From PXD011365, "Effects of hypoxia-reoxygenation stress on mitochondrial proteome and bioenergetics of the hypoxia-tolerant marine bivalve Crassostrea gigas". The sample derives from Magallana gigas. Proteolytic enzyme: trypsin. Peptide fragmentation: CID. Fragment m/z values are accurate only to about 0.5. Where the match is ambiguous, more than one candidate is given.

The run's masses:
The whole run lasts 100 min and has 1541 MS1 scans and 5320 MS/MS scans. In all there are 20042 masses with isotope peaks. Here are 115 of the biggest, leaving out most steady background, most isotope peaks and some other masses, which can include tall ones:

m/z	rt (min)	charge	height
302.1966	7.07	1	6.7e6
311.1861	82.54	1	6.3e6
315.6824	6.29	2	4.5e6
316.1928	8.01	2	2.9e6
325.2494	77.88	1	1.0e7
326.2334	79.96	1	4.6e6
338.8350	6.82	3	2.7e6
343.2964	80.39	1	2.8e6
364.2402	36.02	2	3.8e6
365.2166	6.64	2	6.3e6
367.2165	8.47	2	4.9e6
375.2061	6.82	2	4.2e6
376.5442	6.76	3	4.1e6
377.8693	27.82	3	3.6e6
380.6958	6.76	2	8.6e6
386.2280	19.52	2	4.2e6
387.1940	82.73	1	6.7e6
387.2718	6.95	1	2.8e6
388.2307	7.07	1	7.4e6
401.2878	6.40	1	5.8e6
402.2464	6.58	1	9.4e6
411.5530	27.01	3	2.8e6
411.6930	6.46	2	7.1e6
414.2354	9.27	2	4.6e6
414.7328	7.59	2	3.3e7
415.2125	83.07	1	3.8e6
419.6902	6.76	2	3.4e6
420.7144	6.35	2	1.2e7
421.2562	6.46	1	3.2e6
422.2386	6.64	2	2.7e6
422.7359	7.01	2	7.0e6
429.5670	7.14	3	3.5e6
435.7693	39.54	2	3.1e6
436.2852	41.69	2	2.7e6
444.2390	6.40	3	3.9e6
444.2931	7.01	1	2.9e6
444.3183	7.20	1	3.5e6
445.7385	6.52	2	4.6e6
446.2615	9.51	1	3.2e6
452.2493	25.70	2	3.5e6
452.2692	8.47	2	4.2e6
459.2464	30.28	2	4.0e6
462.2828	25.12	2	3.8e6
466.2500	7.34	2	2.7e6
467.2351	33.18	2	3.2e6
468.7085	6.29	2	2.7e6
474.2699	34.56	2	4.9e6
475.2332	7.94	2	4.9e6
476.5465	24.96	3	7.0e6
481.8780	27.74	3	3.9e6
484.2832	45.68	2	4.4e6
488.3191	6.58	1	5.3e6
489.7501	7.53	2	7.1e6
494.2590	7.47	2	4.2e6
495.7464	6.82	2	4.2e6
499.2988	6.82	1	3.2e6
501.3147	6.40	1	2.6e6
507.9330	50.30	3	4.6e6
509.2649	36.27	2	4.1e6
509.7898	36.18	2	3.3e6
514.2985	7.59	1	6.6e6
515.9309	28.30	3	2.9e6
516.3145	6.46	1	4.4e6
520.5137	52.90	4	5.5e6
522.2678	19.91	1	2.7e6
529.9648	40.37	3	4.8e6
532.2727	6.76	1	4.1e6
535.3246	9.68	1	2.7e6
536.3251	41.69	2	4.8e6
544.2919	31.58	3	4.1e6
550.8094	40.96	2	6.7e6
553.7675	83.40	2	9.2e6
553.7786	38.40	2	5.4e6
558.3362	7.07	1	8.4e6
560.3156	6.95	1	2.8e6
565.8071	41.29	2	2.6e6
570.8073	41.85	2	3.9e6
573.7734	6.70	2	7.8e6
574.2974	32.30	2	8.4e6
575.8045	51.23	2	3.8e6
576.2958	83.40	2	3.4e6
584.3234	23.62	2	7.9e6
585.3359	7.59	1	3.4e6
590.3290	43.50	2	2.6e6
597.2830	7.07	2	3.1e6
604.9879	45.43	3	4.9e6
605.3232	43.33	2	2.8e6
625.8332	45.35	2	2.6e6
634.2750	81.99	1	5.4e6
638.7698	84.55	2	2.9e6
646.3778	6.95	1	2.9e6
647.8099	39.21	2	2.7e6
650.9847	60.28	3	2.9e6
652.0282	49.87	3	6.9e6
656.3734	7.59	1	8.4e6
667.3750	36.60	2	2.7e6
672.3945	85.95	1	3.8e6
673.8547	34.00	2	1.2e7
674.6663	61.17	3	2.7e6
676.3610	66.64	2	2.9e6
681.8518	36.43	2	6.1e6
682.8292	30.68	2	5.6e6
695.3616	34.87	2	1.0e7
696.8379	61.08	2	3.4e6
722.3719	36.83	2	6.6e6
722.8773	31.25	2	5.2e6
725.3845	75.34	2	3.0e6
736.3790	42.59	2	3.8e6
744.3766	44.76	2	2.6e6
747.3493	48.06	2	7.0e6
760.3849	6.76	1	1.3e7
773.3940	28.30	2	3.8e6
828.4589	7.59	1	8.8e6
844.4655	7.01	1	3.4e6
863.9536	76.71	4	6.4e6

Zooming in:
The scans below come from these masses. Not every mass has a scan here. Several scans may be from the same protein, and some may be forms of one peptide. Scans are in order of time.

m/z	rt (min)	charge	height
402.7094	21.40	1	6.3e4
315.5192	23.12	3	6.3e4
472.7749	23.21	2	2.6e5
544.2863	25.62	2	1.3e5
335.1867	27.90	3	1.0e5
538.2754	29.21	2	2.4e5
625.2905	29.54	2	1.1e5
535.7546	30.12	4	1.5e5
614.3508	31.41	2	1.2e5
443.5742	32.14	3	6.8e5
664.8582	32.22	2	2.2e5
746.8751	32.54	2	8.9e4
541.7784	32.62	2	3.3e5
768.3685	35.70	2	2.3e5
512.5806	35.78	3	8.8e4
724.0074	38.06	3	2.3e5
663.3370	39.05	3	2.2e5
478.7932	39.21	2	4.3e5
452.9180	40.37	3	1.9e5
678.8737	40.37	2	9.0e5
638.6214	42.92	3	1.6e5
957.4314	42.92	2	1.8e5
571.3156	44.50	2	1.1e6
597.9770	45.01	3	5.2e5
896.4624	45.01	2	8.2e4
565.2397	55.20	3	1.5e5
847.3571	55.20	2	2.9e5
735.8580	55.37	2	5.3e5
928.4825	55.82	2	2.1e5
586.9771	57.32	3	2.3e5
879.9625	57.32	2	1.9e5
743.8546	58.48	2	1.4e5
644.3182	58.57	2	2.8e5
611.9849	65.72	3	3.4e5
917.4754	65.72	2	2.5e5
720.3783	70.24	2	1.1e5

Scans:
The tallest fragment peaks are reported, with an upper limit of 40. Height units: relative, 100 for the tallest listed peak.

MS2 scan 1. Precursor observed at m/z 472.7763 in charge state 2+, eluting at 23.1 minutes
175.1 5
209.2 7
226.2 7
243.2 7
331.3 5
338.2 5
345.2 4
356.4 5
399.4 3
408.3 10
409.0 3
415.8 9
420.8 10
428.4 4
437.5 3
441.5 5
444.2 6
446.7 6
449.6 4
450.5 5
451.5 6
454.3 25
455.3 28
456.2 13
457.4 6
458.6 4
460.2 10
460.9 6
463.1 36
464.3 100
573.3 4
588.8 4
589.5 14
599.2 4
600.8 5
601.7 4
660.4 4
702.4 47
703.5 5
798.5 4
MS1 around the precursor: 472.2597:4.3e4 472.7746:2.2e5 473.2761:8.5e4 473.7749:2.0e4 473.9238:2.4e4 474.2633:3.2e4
Fragment matches: 331.3 = y3 +LAK, 460.2 = y4 +E, 589.5 = y5 +E, 702.4 = y6 +L, 415.8 = y7(2+) +K, 243.2 = b2 +NK, 356.4 = b3 +L, 798.5 = b7, 226.2 = b2-NH3, 338.2 = b3-H2O, 703.5 = y6+i
Hits:
1. NKLEELAK, almost certain

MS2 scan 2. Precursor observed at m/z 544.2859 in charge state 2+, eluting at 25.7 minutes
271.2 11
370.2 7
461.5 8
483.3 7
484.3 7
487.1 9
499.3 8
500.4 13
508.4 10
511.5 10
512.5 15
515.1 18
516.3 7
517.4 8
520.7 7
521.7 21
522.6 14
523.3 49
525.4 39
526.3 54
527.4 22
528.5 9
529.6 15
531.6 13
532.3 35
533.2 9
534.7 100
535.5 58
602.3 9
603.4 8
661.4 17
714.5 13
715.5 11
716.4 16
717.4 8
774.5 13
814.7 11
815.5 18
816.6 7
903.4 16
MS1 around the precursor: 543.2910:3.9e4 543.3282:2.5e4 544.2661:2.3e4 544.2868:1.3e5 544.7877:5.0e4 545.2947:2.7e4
Fragment matches: 461.5 = y4, 532.3 = y5 +A, 661.4 = y6 +E, 774.5 = y7 +L, 903.4 = y8 +E, 533.2 = y5+i
Hits:
1. LAELEAENAK, almost certain

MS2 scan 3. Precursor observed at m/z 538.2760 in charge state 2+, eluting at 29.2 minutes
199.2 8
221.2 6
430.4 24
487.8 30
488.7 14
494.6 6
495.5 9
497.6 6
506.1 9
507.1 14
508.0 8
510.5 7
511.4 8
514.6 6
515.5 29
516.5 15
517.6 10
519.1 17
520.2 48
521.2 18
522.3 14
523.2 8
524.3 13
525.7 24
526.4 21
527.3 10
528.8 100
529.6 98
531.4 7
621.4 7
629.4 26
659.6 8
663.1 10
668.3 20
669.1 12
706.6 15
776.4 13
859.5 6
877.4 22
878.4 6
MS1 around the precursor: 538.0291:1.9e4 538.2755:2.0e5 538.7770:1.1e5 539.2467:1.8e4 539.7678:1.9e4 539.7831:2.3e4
Fragment matches: 515.5 = y5, 629.4 = y6 +N, 776.4 = y7 +F, 877.4 = y8 +T, 487.8 = y9(2+) +P, 199.2 = b2 +TP, 859.5 = y8-H2O, 528.8 = p-H2O(2+), 878.4 = y8+i
Hits:
1. TPTFNPEAAK, almost certain

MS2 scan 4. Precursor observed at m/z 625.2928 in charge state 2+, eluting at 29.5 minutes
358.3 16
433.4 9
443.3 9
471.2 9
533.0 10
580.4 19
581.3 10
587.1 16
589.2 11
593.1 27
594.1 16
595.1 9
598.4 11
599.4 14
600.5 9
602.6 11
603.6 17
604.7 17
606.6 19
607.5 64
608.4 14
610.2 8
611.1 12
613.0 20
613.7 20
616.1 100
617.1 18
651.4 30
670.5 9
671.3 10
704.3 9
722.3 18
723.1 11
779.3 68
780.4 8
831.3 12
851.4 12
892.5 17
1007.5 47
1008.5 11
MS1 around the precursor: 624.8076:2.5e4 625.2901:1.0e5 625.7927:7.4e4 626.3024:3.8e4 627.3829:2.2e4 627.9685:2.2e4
Fragment matches: 433.4 = y3 +EER, 580.4 = y4 +M(ox), 651.4 = y5 +A, 722.3 = y6 +A, 779.3 = y7 +G, 892.5 = y8 +L, 1007.5 = y9 +D, 358.3 = b3 +IED, 471.2 = b4 +L, 599.4 = b6 +GA, 670.5 = b7 +A, 704.3 = y6-H2O, 443.3 = a4, 616.1 = p-H2O(2+), 780.4 = y7+i, 1008.5 = y9+i
Hits:
1. IEDLGAAM(ox)EER, almost certain

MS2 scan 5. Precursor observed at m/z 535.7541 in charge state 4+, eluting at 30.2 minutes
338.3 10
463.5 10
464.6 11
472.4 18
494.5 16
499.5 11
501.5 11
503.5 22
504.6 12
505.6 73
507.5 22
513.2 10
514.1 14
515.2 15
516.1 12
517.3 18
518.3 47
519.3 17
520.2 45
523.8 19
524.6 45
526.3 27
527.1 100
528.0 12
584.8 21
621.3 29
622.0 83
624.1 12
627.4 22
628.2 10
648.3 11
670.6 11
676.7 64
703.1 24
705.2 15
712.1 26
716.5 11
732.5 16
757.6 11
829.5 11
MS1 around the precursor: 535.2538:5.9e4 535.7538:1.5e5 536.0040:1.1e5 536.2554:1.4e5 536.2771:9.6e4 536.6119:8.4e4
Fragment matches: 732.5 = y5, 757.6 = y12(2+), 505.6 = y12(3+), 676.7 = y16(3+), 520.2 = b9(2+), 648.3 = b11(2+) +EQ, 705.2 = b12(2+) +I, 627.4 = b5 or y15(3+)
Hits:
1. LM(ox)QTHPDQAEQIYEHQR, highly likely

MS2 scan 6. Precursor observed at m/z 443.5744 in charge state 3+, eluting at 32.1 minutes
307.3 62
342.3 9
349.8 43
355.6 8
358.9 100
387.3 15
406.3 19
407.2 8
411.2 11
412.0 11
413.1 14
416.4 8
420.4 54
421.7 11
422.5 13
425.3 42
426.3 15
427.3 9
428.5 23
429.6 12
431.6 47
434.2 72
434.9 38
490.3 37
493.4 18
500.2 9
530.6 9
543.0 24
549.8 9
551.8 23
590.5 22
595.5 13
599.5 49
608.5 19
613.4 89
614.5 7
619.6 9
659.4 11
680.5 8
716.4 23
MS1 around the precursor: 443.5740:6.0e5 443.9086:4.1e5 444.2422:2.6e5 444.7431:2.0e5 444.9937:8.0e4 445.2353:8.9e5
Fragment matches: 490.3 = y4, 716.4 = y6 +PE, 358.9 = y6(2+), 416.4 = y7(2+) +D, 551.8 = y9(2+) +RD, 608.5 = y10(2+) +L, 613.4 = b5, 307.3 = b5(2+), 355.6 = b6(2+) +P, 420.4 = b7(2+) +E, 599.5 = b10(2+) +TKE, 590.5 = b10-H2O(2+), 614.5 = b5+i
Hits:
1. LLRDDPETKEI, almost certain

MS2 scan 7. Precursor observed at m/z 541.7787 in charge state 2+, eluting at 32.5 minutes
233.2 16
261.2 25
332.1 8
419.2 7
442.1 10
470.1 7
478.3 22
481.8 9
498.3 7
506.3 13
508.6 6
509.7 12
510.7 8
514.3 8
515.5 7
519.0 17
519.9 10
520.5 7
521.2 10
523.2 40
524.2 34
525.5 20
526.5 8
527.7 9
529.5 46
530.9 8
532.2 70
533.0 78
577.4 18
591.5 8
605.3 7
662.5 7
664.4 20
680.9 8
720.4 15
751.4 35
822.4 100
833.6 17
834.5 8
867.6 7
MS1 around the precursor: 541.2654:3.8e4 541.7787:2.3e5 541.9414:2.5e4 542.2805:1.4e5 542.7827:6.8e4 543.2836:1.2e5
Fragment matches: 478.3 = y4, 577.4 = y5 +V, 664.4 = y6 +S, 751.4 = y7 +S, 822.4 = y8 +A, 261.2 = b2 +LF, 332.1 = b3 +A, 419.2 = b4 +S, 506.3 = b5 +S, 605.3 = b6 +V, 720.4 = b7 +D, 233.2 = a2, 533.0 = p-H2O(2+)
Hits:
1. LFASSVDTSR, almost certain

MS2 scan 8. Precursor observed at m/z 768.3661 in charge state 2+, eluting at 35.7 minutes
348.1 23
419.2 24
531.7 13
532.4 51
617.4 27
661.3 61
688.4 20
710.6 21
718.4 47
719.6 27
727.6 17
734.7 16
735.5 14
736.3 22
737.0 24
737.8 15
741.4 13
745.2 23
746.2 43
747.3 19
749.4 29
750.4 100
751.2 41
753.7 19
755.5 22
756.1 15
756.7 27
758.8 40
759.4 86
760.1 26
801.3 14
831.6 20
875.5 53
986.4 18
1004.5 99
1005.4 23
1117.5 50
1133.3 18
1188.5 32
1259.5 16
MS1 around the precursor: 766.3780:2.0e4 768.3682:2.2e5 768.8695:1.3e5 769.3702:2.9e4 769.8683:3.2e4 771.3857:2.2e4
Fragment matches: 875.5 = y7, 1004.5 = y8 +E, 1117.5 = y9 +I, 1188.5 = y10 +A, 1259.5 = y11 +A, 348.1 = b3 +M(ox)EA, 419.2 = b4 +A, 986.4 = b9-H2O, 532.4 = y4 or b5, 661.3 = y5 or b6, 759.4 = p-H2O(2+), 1005.4 = y8+i
Hits:
1. M(ox)EAAIELTEEQQK, almost certain

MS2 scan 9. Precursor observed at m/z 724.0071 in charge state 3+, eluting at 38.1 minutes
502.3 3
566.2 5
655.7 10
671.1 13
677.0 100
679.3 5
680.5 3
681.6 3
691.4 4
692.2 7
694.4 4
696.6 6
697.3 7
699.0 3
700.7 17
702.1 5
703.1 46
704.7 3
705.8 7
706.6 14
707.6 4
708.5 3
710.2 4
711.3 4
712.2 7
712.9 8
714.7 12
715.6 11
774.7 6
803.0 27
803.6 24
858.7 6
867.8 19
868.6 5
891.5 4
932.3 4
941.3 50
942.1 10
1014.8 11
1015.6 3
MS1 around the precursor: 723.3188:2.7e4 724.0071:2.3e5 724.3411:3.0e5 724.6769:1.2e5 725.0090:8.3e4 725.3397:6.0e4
Fragment matches: 803.0 = y15(2+), 867.8 = y16(2+) +E, 941.3 = y17(2+) +M(ox), 1014.8 = y18(2+) +M(ox), 700.7 = y19(3+) +A, 566.2 = b5, 710.2 = b7 +GS, 692.2 = b7-H2O, 677.0 = y18(3+) or b13(2+)
Hits:
1. AAM(ox)M(ox)EGSGTLEDQLEATKQK, highly likely

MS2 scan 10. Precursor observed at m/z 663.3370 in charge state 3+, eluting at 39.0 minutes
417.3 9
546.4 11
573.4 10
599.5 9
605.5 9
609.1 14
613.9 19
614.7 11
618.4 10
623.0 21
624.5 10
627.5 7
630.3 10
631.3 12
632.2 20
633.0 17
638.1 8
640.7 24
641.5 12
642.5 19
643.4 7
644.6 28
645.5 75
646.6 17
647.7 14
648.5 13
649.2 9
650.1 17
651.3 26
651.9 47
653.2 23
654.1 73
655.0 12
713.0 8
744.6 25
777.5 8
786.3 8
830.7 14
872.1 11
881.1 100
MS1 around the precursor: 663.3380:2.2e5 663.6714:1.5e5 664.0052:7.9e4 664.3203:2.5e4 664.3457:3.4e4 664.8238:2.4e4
Fragment matches: 417.3 = y3 +IER, 546.4 = y4 +E, 645.5 = y5 +V, 744.6 = y6 +V, 830.7 = y14(2+), 881.1 = y15(2+) +T, 623.0 = b11(2+), 786.3 = b14(2+) +VVE, 627.5 = y5-H2O, 713.0 = b13-H2O(2+), 573.4 = b5 or b10(2+), 646.6 = y5+i
Hits:
1. VQTDENQSKDVVVEIER, almost certain

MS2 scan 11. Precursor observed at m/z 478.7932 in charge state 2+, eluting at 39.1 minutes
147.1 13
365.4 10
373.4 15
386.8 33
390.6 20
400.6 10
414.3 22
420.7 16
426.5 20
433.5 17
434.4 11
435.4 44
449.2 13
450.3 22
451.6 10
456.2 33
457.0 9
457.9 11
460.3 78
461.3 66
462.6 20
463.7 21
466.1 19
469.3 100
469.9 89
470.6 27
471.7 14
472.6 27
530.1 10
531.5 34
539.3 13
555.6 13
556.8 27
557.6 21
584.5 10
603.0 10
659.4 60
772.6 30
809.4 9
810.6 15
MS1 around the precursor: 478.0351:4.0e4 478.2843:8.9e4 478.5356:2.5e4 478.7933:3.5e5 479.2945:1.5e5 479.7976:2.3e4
Fragment matches: 147.1 = y1 +K, 373.4 = y3 +LL, 460.3 = y4 +S, 531.5 = y5 +A, 659.4 = y6 +Q, 772.6 = y7 +I, 386.8 = y7(2+), 435.4 = y8(2+) +P, 584.5 = b6, 810.6 = b8 +LL, 426.5 = b4 or y8-H2O(2+), 469.9 = p-H2O(2+)
Hits:
1. SPIQASLLK, almost certain

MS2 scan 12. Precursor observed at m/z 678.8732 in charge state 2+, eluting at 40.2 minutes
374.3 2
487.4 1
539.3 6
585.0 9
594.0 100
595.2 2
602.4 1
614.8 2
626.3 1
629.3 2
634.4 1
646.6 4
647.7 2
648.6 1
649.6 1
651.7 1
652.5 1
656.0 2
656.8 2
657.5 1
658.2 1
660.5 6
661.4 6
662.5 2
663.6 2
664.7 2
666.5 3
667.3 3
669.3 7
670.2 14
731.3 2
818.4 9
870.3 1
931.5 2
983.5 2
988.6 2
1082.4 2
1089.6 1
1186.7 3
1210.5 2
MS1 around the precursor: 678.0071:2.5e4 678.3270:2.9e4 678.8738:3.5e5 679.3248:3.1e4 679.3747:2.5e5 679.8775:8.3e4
Fragment matches: 487.4 = y4, 602.4 = y5 +D, 731.3 = y6 +E, 818.4 = y7 +S, 988.6 = y9 +GI, 1186.7 = y11 +PT, 594.0 = y11(2+), 629.3 = y12(2+) +A, 539.3 = b6, 626.3 = b7 +S, 983.5 = b10 +EDI, 1210.5 = b12 +VQ, 585.0 = y11-H2O(2+)
Hits:
1. VAPTGISEDIVQK, almost certain

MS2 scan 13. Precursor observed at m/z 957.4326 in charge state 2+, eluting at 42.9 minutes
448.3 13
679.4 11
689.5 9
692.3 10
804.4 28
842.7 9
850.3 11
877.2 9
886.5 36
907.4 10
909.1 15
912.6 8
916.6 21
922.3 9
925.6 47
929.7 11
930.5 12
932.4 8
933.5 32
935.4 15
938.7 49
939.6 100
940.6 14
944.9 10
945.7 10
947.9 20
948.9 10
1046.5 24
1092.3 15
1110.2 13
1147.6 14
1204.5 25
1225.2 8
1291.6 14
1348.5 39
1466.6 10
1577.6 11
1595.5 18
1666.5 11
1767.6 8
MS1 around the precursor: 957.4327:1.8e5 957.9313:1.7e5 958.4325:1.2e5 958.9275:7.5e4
Fragment matches: 448.3 = y4, 689.5 = y6 +QL, 804.4 = y7 +D, 933.5 = y8 +E, 1046.5 = y9 +L, 1147.6 = y10 +T, 1204.5 = y11 +G, 1291.6 = y12 +S, 1348.5 = y13 +G, 886.5 = y16(2+) +M(ox)M(ox)E, 922.3 = y17(2+) +A, 1110.2 = b11, 1225.2 = b12 +D, 1466.6 = b14 +QL, 1595.5 = b15 +E, 1666.5 = b16 +A, 1767.6 = b17 +T, 692.3 = b7-H2O, 850.3 = b9-H2O, 1092.3 = b11-H2O, 1577.6 = b15-H2O
Hits:
1. AAM(ox)M(ox)EGSGTLEDQLEATK, almost certain

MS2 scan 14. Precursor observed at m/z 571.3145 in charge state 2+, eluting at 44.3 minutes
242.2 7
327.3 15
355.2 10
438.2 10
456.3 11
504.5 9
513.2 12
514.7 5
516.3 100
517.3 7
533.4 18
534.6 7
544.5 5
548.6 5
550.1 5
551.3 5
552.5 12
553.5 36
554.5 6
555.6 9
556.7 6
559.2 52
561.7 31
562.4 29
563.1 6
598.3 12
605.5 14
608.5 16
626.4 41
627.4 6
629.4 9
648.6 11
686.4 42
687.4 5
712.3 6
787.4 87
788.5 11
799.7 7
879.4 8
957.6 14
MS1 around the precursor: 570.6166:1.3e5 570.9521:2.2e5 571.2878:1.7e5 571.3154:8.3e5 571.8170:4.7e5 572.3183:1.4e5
Fragment matches: 516.3 = y4, 629.4 = y5 +I, 686.4 = y6 +G, 787.4 = y7 +T, 957.6 = y9 +GI, 514.7 = y10(2+) +A, 242.2 = b3 +LAG, 355.2 = b4 +I, 456.3 = b5 +T, 513.2 = b6 +G, 626.4 = b7 +I, 608.5 = b7-H2O, 327.3 = a4, 562.4 = p-H2O(2+), 517.3 = y4+i, 627.4 = b7+i, 687.4 = y6+i, 788.5 = y7+i
Hits:
1. LAGITGIPEDR, almost certain

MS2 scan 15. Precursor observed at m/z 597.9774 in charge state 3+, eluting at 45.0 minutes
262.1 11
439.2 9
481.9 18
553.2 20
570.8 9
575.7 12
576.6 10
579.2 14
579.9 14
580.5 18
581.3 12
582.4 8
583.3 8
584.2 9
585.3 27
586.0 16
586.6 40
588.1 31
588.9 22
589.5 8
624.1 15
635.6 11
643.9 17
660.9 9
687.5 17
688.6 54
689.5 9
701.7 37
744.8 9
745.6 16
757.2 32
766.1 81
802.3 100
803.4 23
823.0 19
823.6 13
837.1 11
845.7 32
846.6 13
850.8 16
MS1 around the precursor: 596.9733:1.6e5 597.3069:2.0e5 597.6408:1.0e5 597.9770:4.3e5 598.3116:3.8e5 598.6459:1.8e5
Fragment matches: 687.5 = y6, 802.3 = y7 +D, 579.9 = y10(2+) +KDI, 643.9 = y11(2+) +Q, 701.7 = y12(2+) +D, 766.1 = y13(2+) +E, 823.0 = y14(2+) +N, 262.1 = b2 +FN, 439.2 = b7(2+), 553.2 = b9(2+) +ID, 660.9 = b11(2+) +NT, 803.4 = y7+i
Hits:
1. FNEDQKDIDNTVILK, almost certain

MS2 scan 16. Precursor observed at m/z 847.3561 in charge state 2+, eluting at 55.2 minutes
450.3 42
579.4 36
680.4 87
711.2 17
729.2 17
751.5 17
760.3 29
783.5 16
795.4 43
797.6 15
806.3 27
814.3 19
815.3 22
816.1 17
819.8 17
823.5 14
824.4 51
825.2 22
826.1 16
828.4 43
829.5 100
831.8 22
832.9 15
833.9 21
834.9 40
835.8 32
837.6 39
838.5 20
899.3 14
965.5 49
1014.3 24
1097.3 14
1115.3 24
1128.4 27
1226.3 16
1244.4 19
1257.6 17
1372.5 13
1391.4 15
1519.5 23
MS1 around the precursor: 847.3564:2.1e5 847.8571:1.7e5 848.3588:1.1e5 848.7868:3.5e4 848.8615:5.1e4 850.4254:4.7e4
Fragment matches: 450.3 = y3 +FQR, 579.4 = y4 +E, 680.4 = y5 +T, 795.4 = y6 +D, 965.5 = y8 +IG, 1128.4 = y9 +M(diox), 1257.6 = y10 +E, 1372.5 = y11 +D, 760.3 = y12(2+) +F, 729.2 = b6, 899.3 = b8 +IG, 1014.3 = b9 +D, 1115.3 = b10 +T, 1244.4 = b11 +E, 1391.4 = b12 +F, 751.5 = y12-H2O(2+), 711.2 = b6-H2O, 824.4 = b7-H2O, 1097.3 = b10-H2O, 814.3 = a7, 1519.5 = y12 or b13
Hits:
1. SSFDEM(diox)IGDTEFQR, highly likely

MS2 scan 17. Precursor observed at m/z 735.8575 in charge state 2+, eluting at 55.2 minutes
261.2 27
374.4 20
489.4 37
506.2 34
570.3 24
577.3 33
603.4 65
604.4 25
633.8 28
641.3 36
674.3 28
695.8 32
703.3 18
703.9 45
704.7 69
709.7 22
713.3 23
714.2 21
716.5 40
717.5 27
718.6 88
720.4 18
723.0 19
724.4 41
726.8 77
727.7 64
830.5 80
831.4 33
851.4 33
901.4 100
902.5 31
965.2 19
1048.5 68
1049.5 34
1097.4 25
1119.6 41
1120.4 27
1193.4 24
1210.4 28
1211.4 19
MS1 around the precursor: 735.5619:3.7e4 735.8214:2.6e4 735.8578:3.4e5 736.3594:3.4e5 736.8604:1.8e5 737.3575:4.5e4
Fragment matches: 261.2 = y2 +NK, 374.4 = y3 +I, 489.4 = y4 +D, 603.4 = y5 +N, 716.5 = y6 +L, 830.5 = y7 +N, 901.4 = y8 +A, 1048.5 = y9 +M(ox), 1119.6 = y10 +A, 633.8 = y11(2+) +F, 570.3 = b5, 641.3 = b6 +A, 1097.4 = b10, 851.4 = b8-NH3, 726.8 = p-H2O(2+), 604.4 = y5+i, 831.4 = y7+i, 902.5 = y8+i, 1049.5 = y9+i, 1120.4 = y10+i
Hits:
1. FGFAM(ox)ANLNDINK, almost certain

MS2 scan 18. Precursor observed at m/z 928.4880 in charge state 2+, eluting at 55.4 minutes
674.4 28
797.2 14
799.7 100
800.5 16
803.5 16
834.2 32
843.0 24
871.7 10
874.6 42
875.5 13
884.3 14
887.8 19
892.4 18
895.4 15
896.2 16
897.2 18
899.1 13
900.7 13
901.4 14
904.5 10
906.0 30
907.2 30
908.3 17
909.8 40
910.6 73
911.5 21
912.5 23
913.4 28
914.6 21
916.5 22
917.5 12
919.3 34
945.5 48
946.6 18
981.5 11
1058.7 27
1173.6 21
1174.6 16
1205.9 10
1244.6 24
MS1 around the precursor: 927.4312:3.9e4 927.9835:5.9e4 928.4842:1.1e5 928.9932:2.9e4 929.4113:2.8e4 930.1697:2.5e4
Fragment matches: 674.4 = y6, 803.5 = y7 +E, 874.6 = y8 +A, 945.5 = y9 +A, 1058.7 = y10 +I, 1173.6 = y11 +D, 1244.6 = y12 +A, 799.7 = y15(2+) +PQQ, 843.0 = y16(2+) +S, 871.7 = y17(2+) +G, 797.2 = b8, 910.6 = b9 +I, 981.5 = b10 +A, 919.3 = p-H2O(2+), 875.5 = y8+i, 911.5 = b9+i, 946.6 = y9+i, 1174.6 = y11+i
Hits:
1. LGSPQQADIAAEGDLLTR picked at isotope +1, almost certain

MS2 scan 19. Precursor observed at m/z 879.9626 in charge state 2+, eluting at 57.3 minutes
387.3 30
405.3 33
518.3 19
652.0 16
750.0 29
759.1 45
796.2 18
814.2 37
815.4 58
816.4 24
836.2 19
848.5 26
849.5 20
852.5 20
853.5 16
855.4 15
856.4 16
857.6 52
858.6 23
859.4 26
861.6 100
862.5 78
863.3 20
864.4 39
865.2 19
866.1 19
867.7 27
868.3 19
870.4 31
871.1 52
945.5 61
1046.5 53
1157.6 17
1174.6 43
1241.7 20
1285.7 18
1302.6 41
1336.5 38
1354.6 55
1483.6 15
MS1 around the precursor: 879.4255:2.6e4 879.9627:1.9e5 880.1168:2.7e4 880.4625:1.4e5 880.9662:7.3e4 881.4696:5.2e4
Fragment matches: 405.3 = y3 +EEK, 518.3 = y4 +I, 945.5 = y8, 1046.5 = y9 +T, 1174.6 = y10 +Q, 1302.6 = y11 +Q, 652.0 = y11(2+), 814.2 = b7, 1241.7 = b11, 1354.6 = b12 +I, 1483.6 = b13 +E, 1157.6 = y10-NH3, 1285.7 = y11-NH3, 750.0 = y13-H2O(2+), 796.2 = b7-H2O, 759.1 = y13(2+) or y6, 871.1 = p-H2O(2+)
Hits:
1. IETIQQTGEQLIEEK, almost certain

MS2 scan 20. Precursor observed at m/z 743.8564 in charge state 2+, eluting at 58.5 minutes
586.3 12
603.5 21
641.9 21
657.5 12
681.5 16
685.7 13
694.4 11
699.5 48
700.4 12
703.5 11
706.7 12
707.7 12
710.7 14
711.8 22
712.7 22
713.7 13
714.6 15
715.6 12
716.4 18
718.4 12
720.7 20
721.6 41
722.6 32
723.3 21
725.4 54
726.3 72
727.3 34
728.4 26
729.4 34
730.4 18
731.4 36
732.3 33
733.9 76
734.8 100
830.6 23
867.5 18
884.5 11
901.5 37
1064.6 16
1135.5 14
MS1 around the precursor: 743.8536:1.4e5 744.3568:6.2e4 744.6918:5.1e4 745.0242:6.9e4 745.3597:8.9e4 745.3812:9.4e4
Compared with scan 17, the neutral mass is about 16.00 Da heavier. Recurring here: scan 17's y5, y6, y7 and y8. Shifted by that mass, divided by the ion's charge: that scan's b5 to 586.3, b6 to 657.5, y9 to 1064.6, y10 to 1135.5, y11(2+) to 641.9.
Fragment matches: 603.5 = y5, 716.4 = y6 +L, 830.6 = y7 +N, 901.5 = y8 +A, 1064.6 = y9 +M(diox), 1135.5 = y10 +A, 641.9 = y11(2+) +F, 586.3 = b5, 657.5 = b6 +A, 867.5 = b8-NH3, 884.5 = b8 or y8-NH3, 734.8 = p-H2O(2+)
Hits:
1. FGFAM(diox)ANLNDINK, highly likely

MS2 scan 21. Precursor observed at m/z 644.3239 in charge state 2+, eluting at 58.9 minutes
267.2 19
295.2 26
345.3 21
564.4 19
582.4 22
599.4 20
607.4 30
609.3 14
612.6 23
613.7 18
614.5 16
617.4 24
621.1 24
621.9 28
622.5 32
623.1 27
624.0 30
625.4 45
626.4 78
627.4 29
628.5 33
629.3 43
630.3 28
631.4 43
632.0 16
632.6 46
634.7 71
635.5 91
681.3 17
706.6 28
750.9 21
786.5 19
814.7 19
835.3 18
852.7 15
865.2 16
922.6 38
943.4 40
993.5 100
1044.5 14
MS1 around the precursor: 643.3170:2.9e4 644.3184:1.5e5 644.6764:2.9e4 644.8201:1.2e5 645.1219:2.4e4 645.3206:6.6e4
Fragment matches: 345.3 = y3 +TPK, 607.4 = y5 +DF, 706.6 = y6 +V, 835.3 = y7 +Q(deam), 922.6 = y8 +S, 993.5 = y9 +A, 295.2 = b2 +FF, 582.4 = b5 +ASQ(deam), 681.3 = b6 +V, 943.4 = b8 +DF, 1044.5 = b9 +T, 564.4 = b5-H2O, 267.2 = a2, 635.5 = p-H2O(2+)
Hits:
1. FFASQ(deam)VDFTPK, highly likely

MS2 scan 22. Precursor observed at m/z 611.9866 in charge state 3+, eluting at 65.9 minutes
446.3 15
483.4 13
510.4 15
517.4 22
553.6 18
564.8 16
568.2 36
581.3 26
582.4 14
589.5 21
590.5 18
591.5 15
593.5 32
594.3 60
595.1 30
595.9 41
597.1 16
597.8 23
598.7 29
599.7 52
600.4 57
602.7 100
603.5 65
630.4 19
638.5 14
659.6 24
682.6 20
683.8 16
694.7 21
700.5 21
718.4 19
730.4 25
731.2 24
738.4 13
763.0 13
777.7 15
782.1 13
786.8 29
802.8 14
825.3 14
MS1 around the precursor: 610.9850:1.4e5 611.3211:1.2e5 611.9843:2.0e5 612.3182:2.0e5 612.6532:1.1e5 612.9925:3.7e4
Fragment matches: 446.3 = y4, 517.4 = y5 +A, 630.4 = y6 +L, 510.4 = y9(2+) +FNQ, 568.2 = y10(2+) +D, 738.4 = y14(2+), 782.1 = y15(2+) +S, 700.5 = b8, 602.7 = b12(2+), 659.6 = b13(2+) +L, 483.4 = b6-H2O
Hits:
1. ASLSAAQADFNQLAALDK, highly likely

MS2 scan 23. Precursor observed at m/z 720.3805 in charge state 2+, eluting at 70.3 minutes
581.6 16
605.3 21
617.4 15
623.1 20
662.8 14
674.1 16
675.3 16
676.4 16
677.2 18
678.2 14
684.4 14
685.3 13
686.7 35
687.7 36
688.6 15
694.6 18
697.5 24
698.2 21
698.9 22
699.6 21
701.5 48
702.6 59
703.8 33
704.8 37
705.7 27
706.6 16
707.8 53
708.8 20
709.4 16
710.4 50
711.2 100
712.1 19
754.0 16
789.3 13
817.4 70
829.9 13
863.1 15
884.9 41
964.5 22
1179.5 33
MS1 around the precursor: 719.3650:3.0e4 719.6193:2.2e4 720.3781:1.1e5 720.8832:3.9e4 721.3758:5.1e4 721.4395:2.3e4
Fragment matches: 617.4 = y5, 817.4 = y7 +AE, 964.5 = y8 +F, 1179.5 = y10 +NT, 605.3 = b5-H2O, 676.4 = b6-H2O, 711.2 = p-H2O(2+)
Hits:
1. FINTFAELDELK, highly likely

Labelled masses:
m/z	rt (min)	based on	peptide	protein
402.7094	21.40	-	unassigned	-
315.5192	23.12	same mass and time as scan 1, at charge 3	NKLEELAK	Spectrin alpha chain (K1R401)
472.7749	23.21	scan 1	NKLEELAK	Spectrin alpha chain (K1R401)
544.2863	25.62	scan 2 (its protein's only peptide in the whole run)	LAELEAENAK	Non-neuronal cytoplasmic intermediate filament protein (K1PBC0) (rests on one peptide)
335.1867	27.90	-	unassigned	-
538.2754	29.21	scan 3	TPTFNPEAAK	Ubiquitin-like domain-containing protein (A0A8W8LWA3)
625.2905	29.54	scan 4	IEDLGAAM(ox)EER	Spectrin alpha chain (K1R401)
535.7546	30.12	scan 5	LM(ox)QTHPDQAEQIYEHQR	Spectrin alpha chain (K1R401)
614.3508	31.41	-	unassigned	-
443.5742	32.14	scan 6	LLRDDPETKEI	Integrin alpha second immunoglobulin-like domain-containing protein (A0A8W8M8W7)
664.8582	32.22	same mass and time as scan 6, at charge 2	LLRDDPETKEI	Integrin alpha second immunoglobulin-like domain-containing protein (A0A8W8M8W7)
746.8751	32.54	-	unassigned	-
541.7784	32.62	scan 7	LFASSVDTSR	Calcium-binding mitochondrial carrier protein Aralar1 (K1QSK4)
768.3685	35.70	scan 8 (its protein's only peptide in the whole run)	M(ox)EAAIELTEEQQK	Sodium/glucose cotransporter (Q5QGY5) (rests on one peptide)
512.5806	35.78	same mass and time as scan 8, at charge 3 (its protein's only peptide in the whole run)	M(ox)EAAIELTEEQQK	Sodium/glucose cotransporter (Q5QGY5) (rests on one peptide)
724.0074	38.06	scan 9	AAM(ox)M(ox)EGSGTLEDQLEATKQK	Spectrin alpha chain (K1R401)
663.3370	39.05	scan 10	VQTDENQSKDVVVEIER	Ubiquitin-like domain-containing protein (A0A8W8LWA3)
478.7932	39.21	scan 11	SPIQASLLK	Myosin-XV (K1RD93)
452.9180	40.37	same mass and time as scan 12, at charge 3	VAPTGISEDIVQK	2-oxoglutarate dehydrogenase, mitochondrial (A0A8W8HLX2)
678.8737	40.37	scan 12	VAPTGISEDIVQK	2-oxoglutarate dehydrogenase, mitochondrial (A0A8W8HLX2)
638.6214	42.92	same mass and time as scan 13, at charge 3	AAM(ox)M(ox)EGSGTLEDQLEATK	Spectrin alpha chain (K1R401)
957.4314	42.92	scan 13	AAM(ox)M(ox)EGSGTLEDQLEATK	Spectrin alpha chain (K1R401)
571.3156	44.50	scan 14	LAGITGIPEDR	Integrin alpha second immunoglobulin-like domain-containing protein (A0A8W8M8W7)
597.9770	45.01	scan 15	FNEDQKDIDNTVILK	Sushi, von Willebrand factor type A, EGF and pentraxin domain-containing protein 1 (A0A8W8JQB4)
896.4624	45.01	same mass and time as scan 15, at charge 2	FNEDQKDIDNTVILK	Sushi, von Willebrand factor type A, EGF and pentraxin domain-containing protein 1 (A0A8W8JQB4)
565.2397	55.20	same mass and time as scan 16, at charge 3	SSFDEM(diox)IGDTEFQR	2-oxoglutarate dehydrogenase, mitochondrial (A0A8W8HLX2)
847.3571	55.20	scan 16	SSFDEM(diox)IGDTEFQR	2-oxoglutarate dehydrogenase, mitochondrial (A0A8W8HLX2)
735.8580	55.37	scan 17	FGFAM(ox)ANLNDINK	Integrin alpha second immunoglobulin-like domain-containing protein (A0A8W8M8W7)
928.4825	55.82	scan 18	LGSPQQADIAAEGDLLTR picked at isotope +1	Cytoplasmic FMR1-interacting protein (A0A8W8L903)
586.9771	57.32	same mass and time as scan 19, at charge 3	IETIQQTGEQLIEEK	Spectrin alpha chain (K1R401)
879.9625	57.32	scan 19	IETIQQTGEQLIEEK	Spectrin alpha chain (K1R401)
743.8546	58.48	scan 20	FGFAM(diox)ANLNDINK	Integrin alpha second immunoglobulin-like domain-containing protein (A0A8W8M8W7)
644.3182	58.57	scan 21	FFASQ(deam)VDFTPK	Integrin alpha second immunoglobulin-like domain-containing protein (A0A8W8M8W7)
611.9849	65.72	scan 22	ASLSAAQADFNQLAALDK	Spectrin alpha chain (K1R401)
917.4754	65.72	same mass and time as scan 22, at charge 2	ASLSAAQADFNQLAALDK	Spectrin alpha chain (K1R401)
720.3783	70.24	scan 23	FINTFAELDELK	Cytoplasmic FMR1-interacting protein (A0A8W8L903)

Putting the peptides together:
- Scans 1, 4, 5, 9, 13, 19 and 22: 7 peptides of Spectrin alpha chain (CGI_10025721, K1R401, Magallana gigas). These scans cover residues 641-655, 1256-1272, 1429-1436, 2147-2164, 2235-2254 and 2268-2278 of its 2475 residues.
- Scans 3 and 10: 2 peptides of Ubiquitin-like domain-containing protein (A0A8W8LWA3, Magallana gigas). These scans cover residues 372-388 and 718-727 of its 933 residues.
- Scans 6, 14, 17, 20 and 21: 4 peptides of Integrin alpha second immunoglobulin-like domain-containing protein (A0A8W8M8W7, Magallana gigas). These scans cover residues 88-98, 361-373, 409-419 and 1111-1121 of its 1121 residues.
- Scans 12 and 16: 2 peptides of 2-oxoglutarate dehydrogenase, mitochondrial (A0A8W8HLX2, Magallana gigas). These scans cover residues 573-585 and 842-855 of its 1287 residues.
- Scans 18 and 23: 2 peptides of Cytoplasmic FMR1-interacting protein (A0A8W8L903, Magallana gigas). These scans cover residues 169-180 and 1078-1095 of its 1266 residues.